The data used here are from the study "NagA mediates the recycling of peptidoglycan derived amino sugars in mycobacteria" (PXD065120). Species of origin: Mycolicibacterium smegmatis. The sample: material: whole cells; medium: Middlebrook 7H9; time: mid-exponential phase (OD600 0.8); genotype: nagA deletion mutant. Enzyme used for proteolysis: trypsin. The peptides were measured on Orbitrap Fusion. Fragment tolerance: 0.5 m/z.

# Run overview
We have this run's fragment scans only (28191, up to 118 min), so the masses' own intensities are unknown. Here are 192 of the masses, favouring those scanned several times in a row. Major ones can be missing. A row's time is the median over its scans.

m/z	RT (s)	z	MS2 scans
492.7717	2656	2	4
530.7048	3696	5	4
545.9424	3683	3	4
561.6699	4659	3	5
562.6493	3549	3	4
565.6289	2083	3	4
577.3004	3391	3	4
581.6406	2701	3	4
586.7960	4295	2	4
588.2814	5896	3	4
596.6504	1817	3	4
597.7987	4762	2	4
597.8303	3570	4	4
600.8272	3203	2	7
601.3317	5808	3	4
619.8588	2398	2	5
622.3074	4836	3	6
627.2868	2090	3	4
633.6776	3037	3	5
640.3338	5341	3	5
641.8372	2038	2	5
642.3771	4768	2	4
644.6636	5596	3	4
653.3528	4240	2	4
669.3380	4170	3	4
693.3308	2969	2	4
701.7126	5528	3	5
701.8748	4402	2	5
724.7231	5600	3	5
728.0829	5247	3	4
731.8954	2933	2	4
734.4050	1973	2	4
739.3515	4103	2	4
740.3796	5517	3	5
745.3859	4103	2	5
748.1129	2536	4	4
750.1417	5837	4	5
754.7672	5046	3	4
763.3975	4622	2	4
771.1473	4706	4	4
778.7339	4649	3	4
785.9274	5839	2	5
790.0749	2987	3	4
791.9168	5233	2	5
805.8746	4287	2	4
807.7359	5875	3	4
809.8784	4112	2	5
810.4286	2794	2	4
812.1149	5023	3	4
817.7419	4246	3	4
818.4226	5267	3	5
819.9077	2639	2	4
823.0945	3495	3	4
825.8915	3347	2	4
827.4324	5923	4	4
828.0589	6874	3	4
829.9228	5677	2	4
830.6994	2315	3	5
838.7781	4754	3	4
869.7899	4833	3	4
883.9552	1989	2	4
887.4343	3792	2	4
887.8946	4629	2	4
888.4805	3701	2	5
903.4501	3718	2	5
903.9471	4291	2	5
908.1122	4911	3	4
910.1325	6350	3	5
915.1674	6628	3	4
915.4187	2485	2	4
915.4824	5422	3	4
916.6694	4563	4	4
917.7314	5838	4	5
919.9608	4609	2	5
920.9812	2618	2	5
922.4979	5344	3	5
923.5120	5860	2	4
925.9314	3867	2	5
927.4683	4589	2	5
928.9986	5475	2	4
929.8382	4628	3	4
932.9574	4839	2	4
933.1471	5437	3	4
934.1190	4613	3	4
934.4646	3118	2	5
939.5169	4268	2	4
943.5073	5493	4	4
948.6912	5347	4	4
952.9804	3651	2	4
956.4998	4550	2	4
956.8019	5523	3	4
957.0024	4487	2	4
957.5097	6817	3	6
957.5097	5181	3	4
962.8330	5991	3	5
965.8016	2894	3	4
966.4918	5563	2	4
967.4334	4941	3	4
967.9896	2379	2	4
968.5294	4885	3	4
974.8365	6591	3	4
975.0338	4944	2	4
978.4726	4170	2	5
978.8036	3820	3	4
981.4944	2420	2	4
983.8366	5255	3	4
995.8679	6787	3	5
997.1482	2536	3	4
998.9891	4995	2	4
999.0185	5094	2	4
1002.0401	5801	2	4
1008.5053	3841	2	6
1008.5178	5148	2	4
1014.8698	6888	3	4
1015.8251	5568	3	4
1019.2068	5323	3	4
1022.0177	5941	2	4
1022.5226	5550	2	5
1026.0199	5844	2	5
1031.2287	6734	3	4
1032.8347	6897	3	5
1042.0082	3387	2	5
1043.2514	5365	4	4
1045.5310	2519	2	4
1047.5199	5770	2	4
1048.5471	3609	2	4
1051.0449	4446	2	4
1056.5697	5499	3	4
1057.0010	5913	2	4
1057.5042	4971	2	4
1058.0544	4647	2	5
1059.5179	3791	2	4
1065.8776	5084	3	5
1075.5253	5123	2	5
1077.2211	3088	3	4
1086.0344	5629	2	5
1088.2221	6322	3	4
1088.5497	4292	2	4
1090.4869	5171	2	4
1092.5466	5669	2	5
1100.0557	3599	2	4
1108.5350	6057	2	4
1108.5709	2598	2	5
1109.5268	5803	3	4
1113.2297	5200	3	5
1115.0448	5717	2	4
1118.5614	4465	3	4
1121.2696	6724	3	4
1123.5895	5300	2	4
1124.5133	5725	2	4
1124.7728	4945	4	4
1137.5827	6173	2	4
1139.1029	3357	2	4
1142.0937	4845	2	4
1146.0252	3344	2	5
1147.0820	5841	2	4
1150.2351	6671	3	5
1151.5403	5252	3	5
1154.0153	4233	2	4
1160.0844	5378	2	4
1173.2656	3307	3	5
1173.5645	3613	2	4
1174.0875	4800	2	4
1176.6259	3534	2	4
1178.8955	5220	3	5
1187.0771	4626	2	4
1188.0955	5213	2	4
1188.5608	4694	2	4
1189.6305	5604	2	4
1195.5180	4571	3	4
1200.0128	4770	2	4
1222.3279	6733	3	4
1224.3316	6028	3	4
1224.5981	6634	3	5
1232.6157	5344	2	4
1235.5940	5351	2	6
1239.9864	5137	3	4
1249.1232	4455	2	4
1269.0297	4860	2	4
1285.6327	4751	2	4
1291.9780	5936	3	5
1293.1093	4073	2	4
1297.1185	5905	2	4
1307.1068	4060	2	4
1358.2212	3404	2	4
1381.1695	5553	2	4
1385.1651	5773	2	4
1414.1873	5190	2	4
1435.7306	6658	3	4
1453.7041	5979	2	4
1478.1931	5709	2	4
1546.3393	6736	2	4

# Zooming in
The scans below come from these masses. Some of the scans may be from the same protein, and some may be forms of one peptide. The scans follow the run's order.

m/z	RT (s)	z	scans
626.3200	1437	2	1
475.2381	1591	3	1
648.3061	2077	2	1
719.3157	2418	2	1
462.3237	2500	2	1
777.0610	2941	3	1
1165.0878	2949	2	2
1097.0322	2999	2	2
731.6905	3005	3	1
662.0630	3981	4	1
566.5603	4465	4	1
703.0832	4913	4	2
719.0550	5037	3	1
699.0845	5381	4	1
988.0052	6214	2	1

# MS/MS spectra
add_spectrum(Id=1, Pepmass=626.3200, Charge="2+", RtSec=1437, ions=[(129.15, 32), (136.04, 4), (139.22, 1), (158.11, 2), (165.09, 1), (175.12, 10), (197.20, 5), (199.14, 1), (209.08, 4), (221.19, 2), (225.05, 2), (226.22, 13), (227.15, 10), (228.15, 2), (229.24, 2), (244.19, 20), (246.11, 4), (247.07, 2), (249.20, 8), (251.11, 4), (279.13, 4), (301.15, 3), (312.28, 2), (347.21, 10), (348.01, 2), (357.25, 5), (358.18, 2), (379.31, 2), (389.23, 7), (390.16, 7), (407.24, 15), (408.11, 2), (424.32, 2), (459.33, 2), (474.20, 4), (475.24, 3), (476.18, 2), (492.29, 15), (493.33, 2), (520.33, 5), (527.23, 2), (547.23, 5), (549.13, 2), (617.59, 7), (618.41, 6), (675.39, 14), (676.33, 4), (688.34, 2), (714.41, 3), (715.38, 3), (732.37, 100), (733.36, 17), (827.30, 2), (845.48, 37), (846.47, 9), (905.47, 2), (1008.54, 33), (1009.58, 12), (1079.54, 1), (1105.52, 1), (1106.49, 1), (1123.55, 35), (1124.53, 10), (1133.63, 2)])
Fragment assignments:
* 175.12 = y1 +R
* 246.11 = y2 +A
* 347.21 = y3 +T
* 547.23 = y5 +AE
* 675.39 = y7 +GA
* 732.37 = y8 +G
* 845.48 = y9 +I
* 1008.54 = y10 +Y
* 1123.55 = y11 +D
* 244.19 = b2 +KD
* 407.24 = b3 +Y
* 520.33 = b4 +I
* 905.47 = b9
* 158.11 = y1-NH3
* 229.24 = y2-NH3
* 714.41 = y8-H2O
* 715.38 = y8-NH3
* 1105.52 = y11-H2O
* 226.22 = b2-H2O
* 389.23 = b3-H2O
* 492.29 = a4
* 136.04 = imm. Y
* 408.11 = b3 M+1
* 676.33 = y7 M+1
* 733.36 = y8 M+1
* 846.47 = y9 M+1
* 1009.58 = y10 M+1
* 1124.53 = y11 M+1
ID: KDYIGGAAETAR 0.99

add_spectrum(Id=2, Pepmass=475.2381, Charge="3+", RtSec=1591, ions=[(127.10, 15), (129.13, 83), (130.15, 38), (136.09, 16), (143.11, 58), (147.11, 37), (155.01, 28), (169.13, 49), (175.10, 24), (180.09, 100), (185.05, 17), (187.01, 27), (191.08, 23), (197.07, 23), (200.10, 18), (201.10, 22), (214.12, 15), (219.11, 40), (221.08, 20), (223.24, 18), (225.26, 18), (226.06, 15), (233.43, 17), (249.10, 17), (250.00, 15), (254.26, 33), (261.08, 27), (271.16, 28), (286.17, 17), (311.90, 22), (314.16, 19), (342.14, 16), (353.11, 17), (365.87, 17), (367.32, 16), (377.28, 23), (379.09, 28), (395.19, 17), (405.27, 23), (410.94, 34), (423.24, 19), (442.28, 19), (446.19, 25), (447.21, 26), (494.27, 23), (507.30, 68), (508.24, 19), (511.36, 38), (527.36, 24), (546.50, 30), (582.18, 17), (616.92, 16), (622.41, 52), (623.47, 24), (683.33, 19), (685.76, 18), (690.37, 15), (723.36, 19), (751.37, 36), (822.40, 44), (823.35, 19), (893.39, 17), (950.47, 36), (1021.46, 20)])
Fragment assignments:
* 147.11 = y1 +K
* 507.30 = y4 +GFR
* 254.26 = y4(2+)
* 622.41 = y5 +D
* 751.37 = y6 +E
* 822.40 = y7 +A
* 893.39 = y8 +A
* 447.21 = y8(2+)
* 950.47 = y9 +G
* 1021.46 = y10 +A
* 511.36 = y10(2+)
* 261.08 = b2 +IM(+15.99)
* 129.13 = y1-H2O
* 286.17 = y2-NH3
* 314.16 = b3-H2O
* 446.19 = a5
* 508.24 = y4 M+1
* 623.47 = y5 M+1
* 823.35 = y7 M+1
ID: IM(+15.99)AAAGAAEDGFRK 0.99

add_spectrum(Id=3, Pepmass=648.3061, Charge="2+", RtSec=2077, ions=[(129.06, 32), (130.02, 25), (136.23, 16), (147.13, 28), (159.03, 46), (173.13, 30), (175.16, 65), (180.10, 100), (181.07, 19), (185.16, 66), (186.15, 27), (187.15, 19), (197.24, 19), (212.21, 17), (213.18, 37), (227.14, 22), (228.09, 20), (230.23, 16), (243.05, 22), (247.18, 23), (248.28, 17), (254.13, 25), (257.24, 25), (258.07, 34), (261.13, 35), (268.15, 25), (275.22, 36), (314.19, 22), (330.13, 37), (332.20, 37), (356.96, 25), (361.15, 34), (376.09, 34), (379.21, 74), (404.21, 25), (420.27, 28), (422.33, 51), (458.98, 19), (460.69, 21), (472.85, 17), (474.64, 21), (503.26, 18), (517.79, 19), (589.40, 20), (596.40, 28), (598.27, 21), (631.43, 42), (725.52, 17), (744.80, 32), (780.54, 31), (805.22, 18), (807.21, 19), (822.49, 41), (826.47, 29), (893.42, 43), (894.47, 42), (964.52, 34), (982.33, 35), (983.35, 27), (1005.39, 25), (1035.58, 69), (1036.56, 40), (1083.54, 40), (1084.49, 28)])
Relative to scan 2, this peptide measures about 128.09 Da lighter. Shared peaks include that scan's b2. Shifted by that mass: that scan's y4 to 379.21 (y3 here), y9 to 822.49 (y8 here), y10 to 893.42 (y9 here).
Fragment assignments:
* 175.16 = y1 +R
* 379.21 = y3 +GF
* 822.49 = y8
* 893.42 = y9 +A
* 964.52 = y10 +A
* 1035.58 = y11 +A
* 261.13 = b2 +IM(+15.99)
* 332.20 = b3 +A
* 361.15 = y3-H2O
* 314.19 = b3-H2O
* 503.26 = a6
* 1036.56 = y11 M+1
ID: IM(+15.99)AAAGAAEDGFR 0.99

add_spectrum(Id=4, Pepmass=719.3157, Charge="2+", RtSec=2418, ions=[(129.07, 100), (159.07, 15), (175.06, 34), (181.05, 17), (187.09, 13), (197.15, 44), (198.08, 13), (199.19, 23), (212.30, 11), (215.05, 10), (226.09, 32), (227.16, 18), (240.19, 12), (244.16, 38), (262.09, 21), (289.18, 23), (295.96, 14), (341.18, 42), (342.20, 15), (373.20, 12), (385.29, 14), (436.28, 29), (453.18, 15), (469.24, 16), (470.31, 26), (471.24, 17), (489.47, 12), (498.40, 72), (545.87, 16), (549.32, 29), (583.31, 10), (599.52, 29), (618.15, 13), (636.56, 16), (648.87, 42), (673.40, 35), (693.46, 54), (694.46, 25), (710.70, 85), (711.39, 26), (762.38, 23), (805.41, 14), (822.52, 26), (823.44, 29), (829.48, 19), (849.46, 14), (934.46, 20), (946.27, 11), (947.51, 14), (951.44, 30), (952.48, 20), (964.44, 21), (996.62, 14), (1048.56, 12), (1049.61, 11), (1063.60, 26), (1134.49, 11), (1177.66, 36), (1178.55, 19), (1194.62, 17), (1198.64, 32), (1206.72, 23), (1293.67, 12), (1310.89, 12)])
Fragment assignments:
* 175.06 = y1 +R
* 289.18 = y2 +N
* 436.28 = y3 +F
* 549.32 = y4 +L
* 693.46 = y6 +GS
* 822.52 = y7 +E
* 951.44 = y8 +E
* 1194.62 = y10 +NE
* 244.16 = b2 +QD
* 805.41 = y7-NH3
* 934.46 = y8-NH3
* 226.09 = b2-H2O
* 341.18 = b3-NH3
* 469.24 = b4-H2O
* 710.70 = parent-H2O(2+)
* 694.46 = y6 M+1
* 952.48 = y8 M+1
ID: QDNEEEGSLFNR 0.99

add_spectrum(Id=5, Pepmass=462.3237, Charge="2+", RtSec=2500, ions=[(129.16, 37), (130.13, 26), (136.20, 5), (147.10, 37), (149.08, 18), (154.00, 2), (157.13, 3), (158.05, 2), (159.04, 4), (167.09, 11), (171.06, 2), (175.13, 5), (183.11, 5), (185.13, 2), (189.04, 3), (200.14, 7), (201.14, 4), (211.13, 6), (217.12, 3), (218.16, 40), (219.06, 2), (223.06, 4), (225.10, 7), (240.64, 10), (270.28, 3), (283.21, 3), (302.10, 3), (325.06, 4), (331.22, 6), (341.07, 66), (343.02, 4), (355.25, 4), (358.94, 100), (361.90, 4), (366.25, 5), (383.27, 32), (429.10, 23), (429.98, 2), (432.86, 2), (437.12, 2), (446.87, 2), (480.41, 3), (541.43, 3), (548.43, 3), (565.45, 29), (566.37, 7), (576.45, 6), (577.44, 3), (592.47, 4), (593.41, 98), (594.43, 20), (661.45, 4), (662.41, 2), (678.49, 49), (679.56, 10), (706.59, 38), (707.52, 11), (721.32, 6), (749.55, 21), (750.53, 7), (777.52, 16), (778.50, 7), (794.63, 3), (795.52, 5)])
Fragment assignments:
* 147.10 = y1 +K
* 218.16 = y2 +A
* 331.22 = y3 +I
* 541.43 = y5 +PL
* 270.28 = b2 +RL
* 383.27 = b3 +L
* 480.41 = b4 +P
* 240.64 = b4(2+)
* 593.41 = b5 +L
* 706.59 = b6 +I
* 777.52 = b7 +A
* 200.14 = y2-H2O
* 366.25 = b3-NH3
* 576.45 = b5-NH3
* 129.16 = a1
* 355.25 = a3
* 565.45 = a5
* 749.55 = a7 or y7-H2O
* 594.43 = b5 M+1
* 707.52 = b6 M+1
* 778.50 = b7 M+1
ID: RLLPLIAK 0.99

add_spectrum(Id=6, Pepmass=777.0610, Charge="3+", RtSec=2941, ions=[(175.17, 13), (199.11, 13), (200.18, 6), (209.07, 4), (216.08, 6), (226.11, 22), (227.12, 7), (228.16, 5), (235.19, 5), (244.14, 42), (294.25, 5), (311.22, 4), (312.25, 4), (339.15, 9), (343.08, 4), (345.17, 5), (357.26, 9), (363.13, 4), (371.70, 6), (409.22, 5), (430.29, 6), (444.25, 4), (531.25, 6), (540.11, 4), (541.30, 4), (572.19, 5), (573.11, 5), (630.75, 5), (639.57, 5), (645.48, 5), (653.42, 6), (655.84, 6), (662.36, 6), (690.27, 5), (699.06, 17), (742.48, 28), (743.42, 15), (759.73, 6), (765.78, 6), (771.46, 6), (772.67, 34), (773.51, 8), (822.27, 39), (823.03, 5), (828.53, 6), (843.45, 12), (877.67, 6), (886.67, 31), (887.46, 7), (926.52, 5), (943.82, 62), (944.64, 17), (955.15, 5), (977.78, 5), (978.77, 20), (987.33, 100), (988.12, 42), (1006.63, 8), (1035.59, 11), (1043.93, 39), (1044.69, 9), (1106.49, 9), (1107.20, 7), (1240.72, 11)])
Fragment assignments:
* 175.17 = y1 +R
* 430.29 = y4 +AIA
* 531.25 = y5 +T
* 645.48 = y6 +N
* 742.48 = y7 +P
* 1006.63 = y9 +YT
* 1240.72 = y11 +PH
* 699.06 = y12(2+) +R
* 772.67 = y13(2+) +F
* 822.27 = y14(2+) +V
* 886.67 = y15(2+) +E
* 943.82 = y16(2+) +N
* 987.33 = y17(2+) +S
* 1043.93 = y18(2+) +L
* 244.14 = b2 +EN
* 357.26 = b3 +L
* 444.25 = b4 +S
* 662.36 = b11(2+)
* 226.11 = b2-H2O
* 339.15 = b3-H2O
* 541.30 = b5-NH3
* 653.42 = b11-H2O(2+)
* 743.42 = y7 M+1
ID: ENLSNEVFRPHYTPNTAIAR 0.99

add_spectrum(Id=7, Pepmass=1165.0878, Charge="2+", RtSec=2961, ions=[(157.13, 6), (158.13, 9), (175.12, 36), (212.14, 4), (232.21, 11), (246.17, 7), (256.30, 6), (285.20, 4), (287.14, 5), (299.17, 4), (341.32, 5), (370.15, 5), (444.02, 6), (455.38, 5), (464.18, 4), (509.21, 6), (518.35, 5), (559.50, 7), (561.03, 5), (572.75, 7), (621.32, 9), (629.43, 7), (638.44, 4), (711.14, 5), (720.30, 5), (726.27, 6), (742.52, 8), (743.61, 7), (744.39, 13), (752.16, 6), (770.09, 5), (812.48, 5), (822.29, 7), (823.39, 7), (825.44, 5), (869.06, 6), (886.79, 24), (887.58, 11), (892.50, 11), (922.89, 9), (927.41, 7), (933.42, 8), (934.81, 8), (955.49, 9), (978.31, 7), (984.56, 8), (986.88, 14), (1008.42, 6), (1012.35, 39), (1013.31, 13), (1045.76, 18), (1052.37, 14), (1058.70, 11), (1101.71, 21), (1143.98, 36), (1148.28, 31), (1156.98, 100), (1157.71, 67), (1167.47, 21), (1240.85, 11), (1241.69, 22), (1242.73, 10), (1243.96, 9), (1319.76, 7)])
Same neutral mass as scan 6, at another charge and at about the same time. The peaks in common include that scan's y1, y7, y11, y14(2+) and y15(2+).
Fragment assignments:
* 175.12 = y1 +R
* 246.17 = y2 +A
* 742.52 = y7
* 1143.98 = y10 +HYT
* 1240.85 = y11 +P
* 621.32 = y11(2+)
* 822.29 = y14(2+) +VFR
* 886.79 = y15(2+) +E
* 933.42 = b8
* 157.13 = y1-H2O
* 158.13 = y1-NH3
* 341.32 = y3-H2O
ID: ENLSNEVFRPHYTPNTAIAR 0.99

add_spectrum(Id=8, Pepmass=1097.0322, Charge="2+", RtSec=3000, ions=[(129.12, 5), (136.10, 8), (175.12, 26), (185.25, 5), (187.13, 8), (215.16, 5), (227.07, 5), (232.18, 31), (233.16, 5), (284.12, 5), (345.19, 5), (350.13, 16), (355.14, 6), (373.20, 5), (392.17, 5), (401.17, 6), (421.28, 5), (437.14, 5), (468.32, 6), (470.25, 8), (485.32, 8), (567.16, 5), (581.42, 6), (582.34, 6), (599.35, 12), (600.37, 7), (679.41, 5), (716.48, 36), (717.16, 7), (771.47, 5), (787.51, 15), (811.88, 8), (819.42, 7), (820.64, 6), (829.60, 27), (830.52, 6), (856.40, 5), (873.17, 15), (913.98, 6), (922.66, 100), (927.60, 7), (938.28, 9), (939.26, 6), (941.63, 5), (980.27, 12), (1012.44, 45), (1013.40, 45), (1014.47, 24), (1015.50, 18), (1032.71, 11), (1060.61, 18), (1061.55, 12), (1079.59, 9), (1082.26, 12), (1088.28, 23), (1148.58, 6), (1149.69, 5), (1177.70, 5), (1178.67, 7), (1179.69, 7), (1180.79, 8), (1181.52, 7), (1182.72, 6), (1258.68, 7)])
Fragment assignments:
* 175.12 = y1 +R
* 485.32 = y4 +PGR
* 599.35 = y5 +N
* 716.48 = y13(2+)
* 829.60 = y15(2+) +PE
* 873.17 = y16(2+) +S
* 922.66 = y17(2+) +V
* 980.27 = y18(2+) +D
* 350.13 = b3 +YAD
* 819.42 = b8
* 468.32 = y4-NH3
* 581.42 = y5-H2O
* 582.34 = y5-NH3
* 1258.68 = y11-NH3
* 421.28 = a4
* 1088.28 = parent-H2O(2+)
ID: YADVSPEGVYSSPIENPGRR 0.99

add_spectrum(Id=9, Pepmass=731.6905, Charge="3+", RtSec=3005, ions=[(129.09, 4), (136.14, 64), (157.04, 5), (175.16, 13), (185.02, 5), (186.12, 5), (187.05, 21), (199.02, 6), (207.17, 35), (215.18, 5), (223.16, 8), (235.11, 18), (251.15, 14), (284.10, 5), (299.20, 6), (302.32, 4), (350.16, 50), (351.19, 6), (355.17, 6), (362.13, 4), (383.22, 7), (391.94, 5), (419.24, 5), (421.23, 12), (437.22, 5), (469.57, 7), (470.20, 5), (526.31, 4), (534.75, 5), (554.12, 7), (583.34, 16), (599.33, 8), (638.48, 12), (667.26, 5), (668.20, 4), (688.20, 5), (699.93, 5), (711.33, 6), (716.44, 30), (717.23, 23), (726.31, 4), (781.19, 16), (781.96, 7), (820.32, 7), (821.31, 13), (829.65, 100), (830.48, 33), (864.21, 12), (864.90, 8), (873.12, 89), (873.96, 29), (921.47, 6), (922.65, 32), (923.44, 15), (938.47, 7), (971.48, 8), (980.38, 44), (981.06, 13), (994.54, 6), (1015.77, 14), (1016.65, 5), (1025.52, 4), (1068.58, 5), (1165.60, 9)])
Same neutral mass as scan 8, at another charge and at about the same time. Recurring here: scan 8's b3, y1, y5, y13(2+), y15(2+), y16(2+), y17(2+) and y18(2+).
Fragment assignments:
* 175.16 = y1 +R
* 599.33 = y5
* 938.47 = y8 +PIE
* 1025.52 = y9 +S
* 638.48 = y11(2+) +YS
* 688.20 = y12(2+) +V
* 716.44 = y13(2+) +G
* 781.19 = y14(2+) +E
* 829.65 = y15(2+) +P
* 873.12 = y16(2+) +S
* 922.65 = y17(2+) +V
* 980.38 = y18(2+) +D
* 1015.77 = y19(2+) +A
* 235.11 = b2 +YA
* 350.16 = b3 +D
* 711.33 = y6-NH3
* 921.47 = y8-NH3
* 864.21 = y16-H2O(2+)
* 207.17 = a2
* 421.23 = y7(2+) or a4
* 136.14 = imm. Y
* 351.19 = b3 M+1
ID: YADVSPEGVYSSPIENPGRR 0.99

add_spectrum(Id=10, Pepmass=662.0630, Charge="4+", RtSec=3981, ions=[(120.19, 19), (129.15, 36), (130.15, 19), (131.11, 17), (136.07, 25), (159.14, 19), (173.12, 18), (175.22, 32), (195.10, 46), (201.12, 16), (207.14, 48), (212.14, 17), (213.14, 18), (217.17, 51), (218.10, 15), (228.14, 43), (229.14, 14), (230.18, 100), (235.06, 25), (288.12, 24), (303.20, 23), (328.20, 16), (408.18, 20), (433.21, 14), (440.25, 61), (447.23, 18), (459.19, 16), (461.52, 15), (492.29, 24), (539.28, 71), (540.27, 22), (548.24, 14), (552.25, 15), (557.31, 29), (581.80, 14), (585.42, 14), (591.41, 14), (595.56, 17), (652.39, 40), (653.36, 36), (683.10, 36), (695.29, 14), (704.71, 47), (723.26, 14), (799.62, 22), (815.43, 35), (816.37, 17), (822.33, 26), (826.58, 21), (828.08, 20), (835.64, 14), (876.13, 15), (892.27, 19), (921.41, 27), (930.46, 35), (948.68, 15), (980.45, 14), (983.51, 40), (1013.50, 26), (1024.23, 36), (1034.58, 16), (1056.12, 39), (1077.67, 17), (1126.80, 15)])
Fragment assignments:
* 175.22 = y1 +R
* 303.20 = y2 +Q
* 440.25 = y3 +H
* 539.28 = y4 +V
* 652.39 = y5 +L
* 815.43 = y6 +Y
* 408.18 = y6(2+)
* 930.46 = y7 +D
* 828.08 = y13(2+)
* 1056.12 = y17(2+)
* 704.71 = y17(3+)
* 230.18 = b2 +TQ
* 212.14 = b2-H2O
* 447.23 = b4-NH3
* 120.19 = imm. F
* 136.07 = imm. Y
* 540.27 = y4 M+1
* 816.37 = y6 M+1
ID: TQFSAPDDEHEVVIM(+15.99)DYLVHQR 0.99

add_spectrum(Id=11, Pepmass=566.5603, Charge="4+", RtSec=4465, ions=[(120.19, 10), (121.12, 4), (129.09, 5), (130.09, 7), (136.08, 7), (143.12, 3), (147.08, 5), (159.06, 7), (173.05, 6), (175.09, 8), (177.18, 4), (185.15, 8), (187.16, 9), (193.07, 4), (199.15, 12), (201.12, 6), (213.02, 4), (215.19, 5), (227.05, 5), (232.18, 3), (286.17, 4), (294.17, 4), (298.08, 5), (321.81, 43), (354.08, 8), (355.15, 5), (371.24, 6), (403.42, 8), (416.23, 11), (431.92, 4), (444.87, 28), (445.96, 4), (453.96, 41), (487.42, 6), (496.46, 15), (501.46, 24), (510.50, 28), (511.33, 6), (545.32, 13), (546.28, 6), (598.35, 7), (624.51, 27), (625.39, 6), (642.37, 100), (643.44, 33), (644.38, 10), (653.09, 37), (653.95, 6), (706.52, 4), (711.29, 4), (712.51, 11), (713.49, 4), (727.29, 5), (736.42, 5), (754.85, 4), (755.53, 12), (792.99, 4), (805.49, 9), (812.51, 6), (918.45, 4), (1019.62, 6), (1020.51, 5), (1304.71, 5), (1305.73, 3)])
Fragment assignments:
* 175.09 = y1 +R
* 416.23 = y3 +QL
* 545.32 = y4 +E
* 642.37 = y5 +P
* 321.81 = y5(2+)
* 755.53 = y6 +I
* 812.51 = y7 +G
* 215.19 = b2 +TL
* 371.24 = b3 +R
* 805.49 = b7
* 403.42 = b7(2+)
* 453.96 = b8(2+) +T
* 1019.62 = b9 +L
* 510.50 = b9(2+)
* 624.51 = b11(2+) +ID
* 1304.71 = b12 +G
* 653.09 = b12(2+)
* 754.85 = b14(2+) +FG
* 444.87 = b8-H2O(2+)
* 501.46 = b9-H2O(2+)
* 187.16 = a2
* 120.19 = imm. F
* 546.28 = y4 M+1
* 643.44 = y5 M+1
* 1020.51 = b9 M+1
* 1305.73 = b12 M+1
ID: TLRPHAETLIDGFGIPEQLR 0.99

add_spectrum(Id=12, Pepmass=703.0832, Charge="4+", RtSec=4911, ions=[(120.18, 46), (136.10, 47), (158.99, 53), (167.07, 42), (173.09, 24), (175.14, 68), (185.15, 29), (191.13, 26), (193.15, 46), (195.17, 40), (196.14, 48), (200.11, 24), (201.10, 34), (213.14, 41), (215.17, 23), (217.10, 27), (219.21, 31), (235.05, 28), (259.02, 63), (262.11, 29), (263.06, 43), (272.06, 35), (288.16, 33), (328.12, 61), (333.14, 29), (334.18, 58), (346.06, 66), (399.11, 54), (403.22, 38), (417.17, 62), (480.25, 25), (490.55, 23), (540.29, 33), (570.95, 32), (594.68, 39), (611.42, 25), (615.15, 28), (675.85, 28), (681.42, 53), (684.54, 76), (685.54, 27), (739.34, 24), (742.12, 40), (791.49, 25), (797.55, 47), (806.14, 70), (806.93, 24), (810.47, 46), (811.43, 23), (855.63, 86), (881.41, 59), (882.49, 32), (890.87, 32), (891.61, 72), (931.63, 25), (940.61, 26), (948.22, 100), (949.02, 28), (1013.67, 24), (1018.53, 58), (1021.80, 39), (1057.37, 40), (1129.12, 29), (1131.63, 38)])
Fragment assignments:
* 175.14 = y1 +R
* 403.22 = y3 +ID
* 540.29 = y4 +H
* 611.42 = y5 +A
* 739.34 = y6 +Q
* 810.47 = y7 +A
* 881.41 = y8 +A
* 1018.53 = y9 +H
* 1131.63 = y10 +L
* 684.54 = y12(2+) +HV
* 742.12 = y13(2+) +D
* 806.14 = y14(2+) +Q
* 855.63 = y15(2+) +V
* 570.95 = y15(3+)
* 890.87 = y16(2+) +A
* 594.68 = y16(3+)
* 948.22 = y17(2+) +N
* 1021.80 = y18(2+) +F
* 1057.37 = y19(2+) +A
* 120.18 = imm. F
* 811.43 = y7 M+1
* 882.49 = y8 M+1
ID: EM(+15.99)SAFDAFNAVQDHVLHAAQAHIDR 0.99

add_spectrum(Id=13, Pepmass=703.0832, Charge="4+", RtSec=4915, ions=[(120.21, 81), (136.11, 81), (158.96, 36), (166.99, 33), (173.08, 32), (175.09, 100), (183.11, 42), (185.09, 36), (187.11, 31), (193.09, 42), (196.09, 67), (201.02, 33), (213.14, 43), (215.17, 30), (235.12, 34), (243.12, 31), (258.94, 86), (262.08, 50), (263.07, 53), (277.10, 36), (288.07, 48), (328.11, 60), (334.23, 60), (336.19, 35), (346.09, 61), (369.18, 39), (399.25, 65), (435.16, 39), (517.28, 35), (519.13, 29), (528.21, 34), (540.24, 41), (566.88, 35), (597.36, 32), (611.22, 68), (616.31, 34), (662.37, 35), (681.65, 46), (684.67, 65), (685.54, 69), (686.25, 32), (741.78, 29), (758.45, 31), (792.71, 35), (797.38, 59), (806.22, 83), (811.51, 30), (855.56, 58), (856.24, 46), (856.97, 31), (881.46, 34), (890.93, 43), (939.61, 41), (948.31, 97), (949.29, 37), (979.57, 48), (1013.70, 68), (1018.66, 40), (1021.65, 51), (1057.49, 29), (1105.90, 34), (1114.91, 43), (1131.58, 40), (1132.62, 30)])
The same precursor as scan 12 and at about the same time. Shared peaks include that scan's y12(2+), y13(2+), y14(2+), y15(2+), y16(2+), y17(2+), y18(2+) and y19(2+).
Fragment assignments:
* 175.09 = y1 +R
* 540.24 = y4 +HID
* 611.22 = y5 +A
* 881.46 = y8 +AAQ
* 1018.66 = y9 +H
* 1131.58 = y10 +L
* 684.67 = y12(2+) +HV
* 741.78 = y13(2+) +D
* 806.22 = y14(2+) +Q
* 855.56 = y15(2+) +V
* 890.93 = y16(2+) +A
* 948.31 = y17(2+) +N
* 1021.65 = y18(2+) +F
* 1057.49 = y19(2+) +A
* 1114.91 = y20(2+) +D
* 277.10 = b2 +EM(+15.99)
* 435.16 = b4 +SA
* 336.19 = a3
* 120.21 = imm. F
* 1132.62 = y10 M+1
ID: EM(+15.99)SAFDAFNAVQDHVLHAAQAHIDR 0.99

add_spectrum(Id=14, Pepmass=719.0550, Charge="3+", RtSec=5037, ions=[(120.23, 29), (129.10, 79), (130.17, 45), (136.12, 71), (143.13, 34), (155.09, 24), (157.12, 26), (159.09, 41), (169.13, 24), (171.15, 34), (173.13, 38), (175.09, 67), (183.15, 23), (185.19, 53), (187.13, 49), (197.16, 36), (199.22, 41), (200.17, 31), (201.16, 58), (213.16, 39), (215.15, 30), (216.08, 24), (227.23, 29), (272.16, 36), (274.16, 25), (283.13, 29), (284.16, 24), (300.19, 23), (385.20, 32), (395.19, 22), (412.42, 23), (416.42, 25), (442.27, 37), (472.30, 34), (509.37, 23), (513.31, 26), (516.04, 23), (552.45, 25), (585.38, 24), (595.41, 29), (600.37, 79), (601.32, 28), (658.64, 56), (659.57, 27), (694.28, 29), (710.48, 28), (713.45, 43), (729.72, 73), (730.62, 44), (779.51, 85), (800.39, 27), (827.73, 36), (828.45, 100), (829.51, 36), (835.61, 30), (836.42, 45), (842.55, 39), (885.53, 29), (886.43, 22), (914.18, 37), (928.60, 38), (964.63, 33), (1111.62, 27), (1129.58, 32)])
Fragment assignments:
* 175.09 = y1 +R
* 274.16 = y2 +V
* 842.55 = y16(2+)
* 385.20 = b3 +IDR
* 472.30 = b4 +S
* 395.19 = b7(2+) +FVA
* 836.42 = b16(2+)
* 157.12 = y1-H2O
* 710.48 = y14-H2O(2+)
* 201.16 = a2
* 694.28 = b13(2+) or y6-H2O
* 120.23 = imm. F
ID: IDRSFVAELGSNPGDLPIVR 0.25

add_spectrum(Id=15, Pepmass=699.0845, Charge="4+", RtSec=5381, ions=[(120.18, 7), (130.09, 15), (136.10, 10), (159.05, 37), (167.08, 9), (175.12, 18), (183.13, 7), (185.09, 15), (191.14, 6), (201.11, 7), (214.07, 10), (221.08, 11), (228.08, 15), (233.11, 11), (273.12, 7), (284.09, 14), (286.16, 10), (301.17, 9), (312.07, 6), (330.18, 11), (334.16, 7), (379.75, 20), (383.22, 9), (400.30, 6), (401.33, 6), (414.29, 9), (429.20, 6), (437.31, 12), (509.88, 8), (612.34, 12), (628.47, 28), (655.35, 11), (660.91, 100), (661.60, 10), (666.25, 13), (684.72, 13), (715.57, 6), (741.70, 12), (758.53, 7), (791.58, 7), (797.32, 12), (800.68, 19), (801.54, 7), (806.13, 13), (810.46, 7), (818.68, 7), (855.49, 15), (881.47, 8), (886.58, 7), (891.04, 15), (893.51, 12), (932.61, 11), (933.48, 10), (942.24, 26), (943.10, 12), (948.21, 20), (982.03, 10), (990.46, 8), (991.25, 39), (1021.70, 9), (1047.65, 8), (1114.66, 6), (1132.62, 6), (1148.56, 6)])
Compared with scan 12, the neutral mass is about 15.99 Da lighter. Shared peaks include that scan's y7, y8, y12(2+), y13(2+), y14(2+), y15(2+), y16(2+) and y18(2+).
Fragment assignments:
* 175.12 = y1 +R
* 810.46 = y7
* 881.47 = y8 +A
* 509.88 = y9(2+) +H
* 684.72 = y12(2+) +HVL
* 741.70 = y13(2+) +D
* 806.13 = y14(2+) +Q
* 855.49 = y15(2+) +V
* 891.04 = y16(2+) +A
* 1021.70 = y18(2+) +FN
* 273.12 = y2-NH3
* 330.18 = b3-H2O
* 233.11 = a2
* 948.21 = y17(2+) or b17-H2O(2+)
* 120.18 = imm. F
ID: EMSAFDAFNAVQDHVLHAAQAHIDR 0.99

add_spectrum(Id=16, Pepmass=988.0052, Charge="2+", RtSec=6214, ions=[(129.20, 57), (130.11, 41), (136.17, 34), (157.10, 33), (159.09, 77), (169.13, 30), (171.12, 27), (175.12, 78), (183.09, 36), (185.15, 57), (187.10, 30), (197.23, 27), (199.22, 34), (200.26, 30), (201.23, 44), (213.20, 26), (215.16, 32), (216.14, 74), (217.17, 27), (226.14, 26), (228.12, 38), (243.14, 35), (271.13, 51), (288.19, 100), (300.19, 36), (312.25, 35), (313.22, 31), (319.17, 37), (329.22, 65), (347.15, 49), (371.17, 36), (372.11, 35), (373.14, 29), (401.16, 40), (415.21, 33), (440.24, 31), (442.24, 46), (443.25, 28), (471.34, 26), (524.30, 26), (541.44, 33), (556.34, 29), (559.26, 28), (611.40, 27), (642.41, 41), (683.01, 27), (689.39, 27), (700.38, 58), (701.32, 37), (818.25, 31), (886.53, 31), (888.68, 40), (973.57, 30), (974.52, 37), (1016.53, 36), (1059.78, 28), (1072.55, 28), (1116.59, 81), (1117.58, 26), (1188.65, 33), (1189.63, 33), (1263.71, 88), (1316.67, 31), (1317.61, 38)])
Fragment assignments:
* 175.12 = y1 +R
* 689.39 = y6
* 1116.59 = y11
* 559.26 = y11(2+)
* 1263.71 = y12 +F
* 129.20 = b2 +AG
* 228.12 = b3 +V
* 973.57 = b10
* 157.10 = y1-H2O
* 524.30 = b5-H2O
* 159.09 = imm. W
* 1117.58 = y11 M+1
ID: AGVQWGLFGGAIENLGTER 0.98

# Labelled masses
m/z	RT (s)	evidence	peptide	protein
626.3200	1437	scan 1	KDYIGGAAETAR	acyl-CoA oxidase (A0R0Q9)
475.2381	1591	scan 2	IM(+15.99)AAAGAAEDGFRK	acyl-CoA oxidase (A0R0Q9)
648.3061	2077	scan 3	IM(+15.99)AAAGAAEDGFR	acyl-CoA oxidase (A0R0Q9)
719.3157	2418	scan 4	QDNEEEGSLFNR	acyl-CoA oxidase (A0R0Q9)
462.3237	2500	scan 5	RLLPLIAK	acyl-CoA oxidase (A0R0Q9)
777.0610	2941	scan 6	ENLSNEVFRPHYTPNTAIAR	acyl-CoA oxidase (A0R0Q9)
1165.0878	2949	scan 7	ENLSNEVFRPHYTPNTAIAR	acyl-CoA oxidase (A0R0Q9)
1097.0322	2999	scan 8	YADVSPEGVYSSPIENPGRR	acyl-CoA oxidase (A0R0Q9)
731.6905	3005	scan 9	YADVSPEGVYSSPIENPGRR	acyl-CoA oxidase (A0R0Q9)
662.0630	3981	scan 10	TQFSAPDDEHEVVIM(+15.99)DYLVHQR	acyl-CoA oxidase (A0R0Q9)
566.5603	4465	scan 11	TLRPHAETLIDGFGIPEQLR	acyl-CoA oxidase (A0R0Q9)
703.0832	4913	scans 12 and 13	EM(+15.99)SAFDAFNAVQDHVLHAAQAHIDR	acyl-CoA oxidase (A0R0Q9)
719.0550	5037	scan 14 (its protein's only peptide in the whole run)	IDRSFVAELGSNPGDLPIVR (only a guess)	Sensory box/response regulator (I7FAM6), if the peptide is right (rests on one peptide)
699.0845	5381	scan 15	EMSAFDAFNAVQDHVLHAAQAHIDR	acyl-CoA oxidase (A0R0Q9)
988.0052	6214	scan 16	AGVQWGLFGGAIENLGTER	acyl-CoA oxidase (A0R0Q9)

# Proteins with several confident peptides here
- Scans 1, 2, 3, 4, 5, 6, 7, 8, 9, 10, 11, 12, 13, 15 and 16: 11 peptides of acyl-CoA oxidase (MSMEG_4474, A0R0Q9). These scans cover residues 25-44, 53-66, 95-113, 169-180, 251-270, 308-337, 480-491, 519-543 and 608-627 of its 640 residues.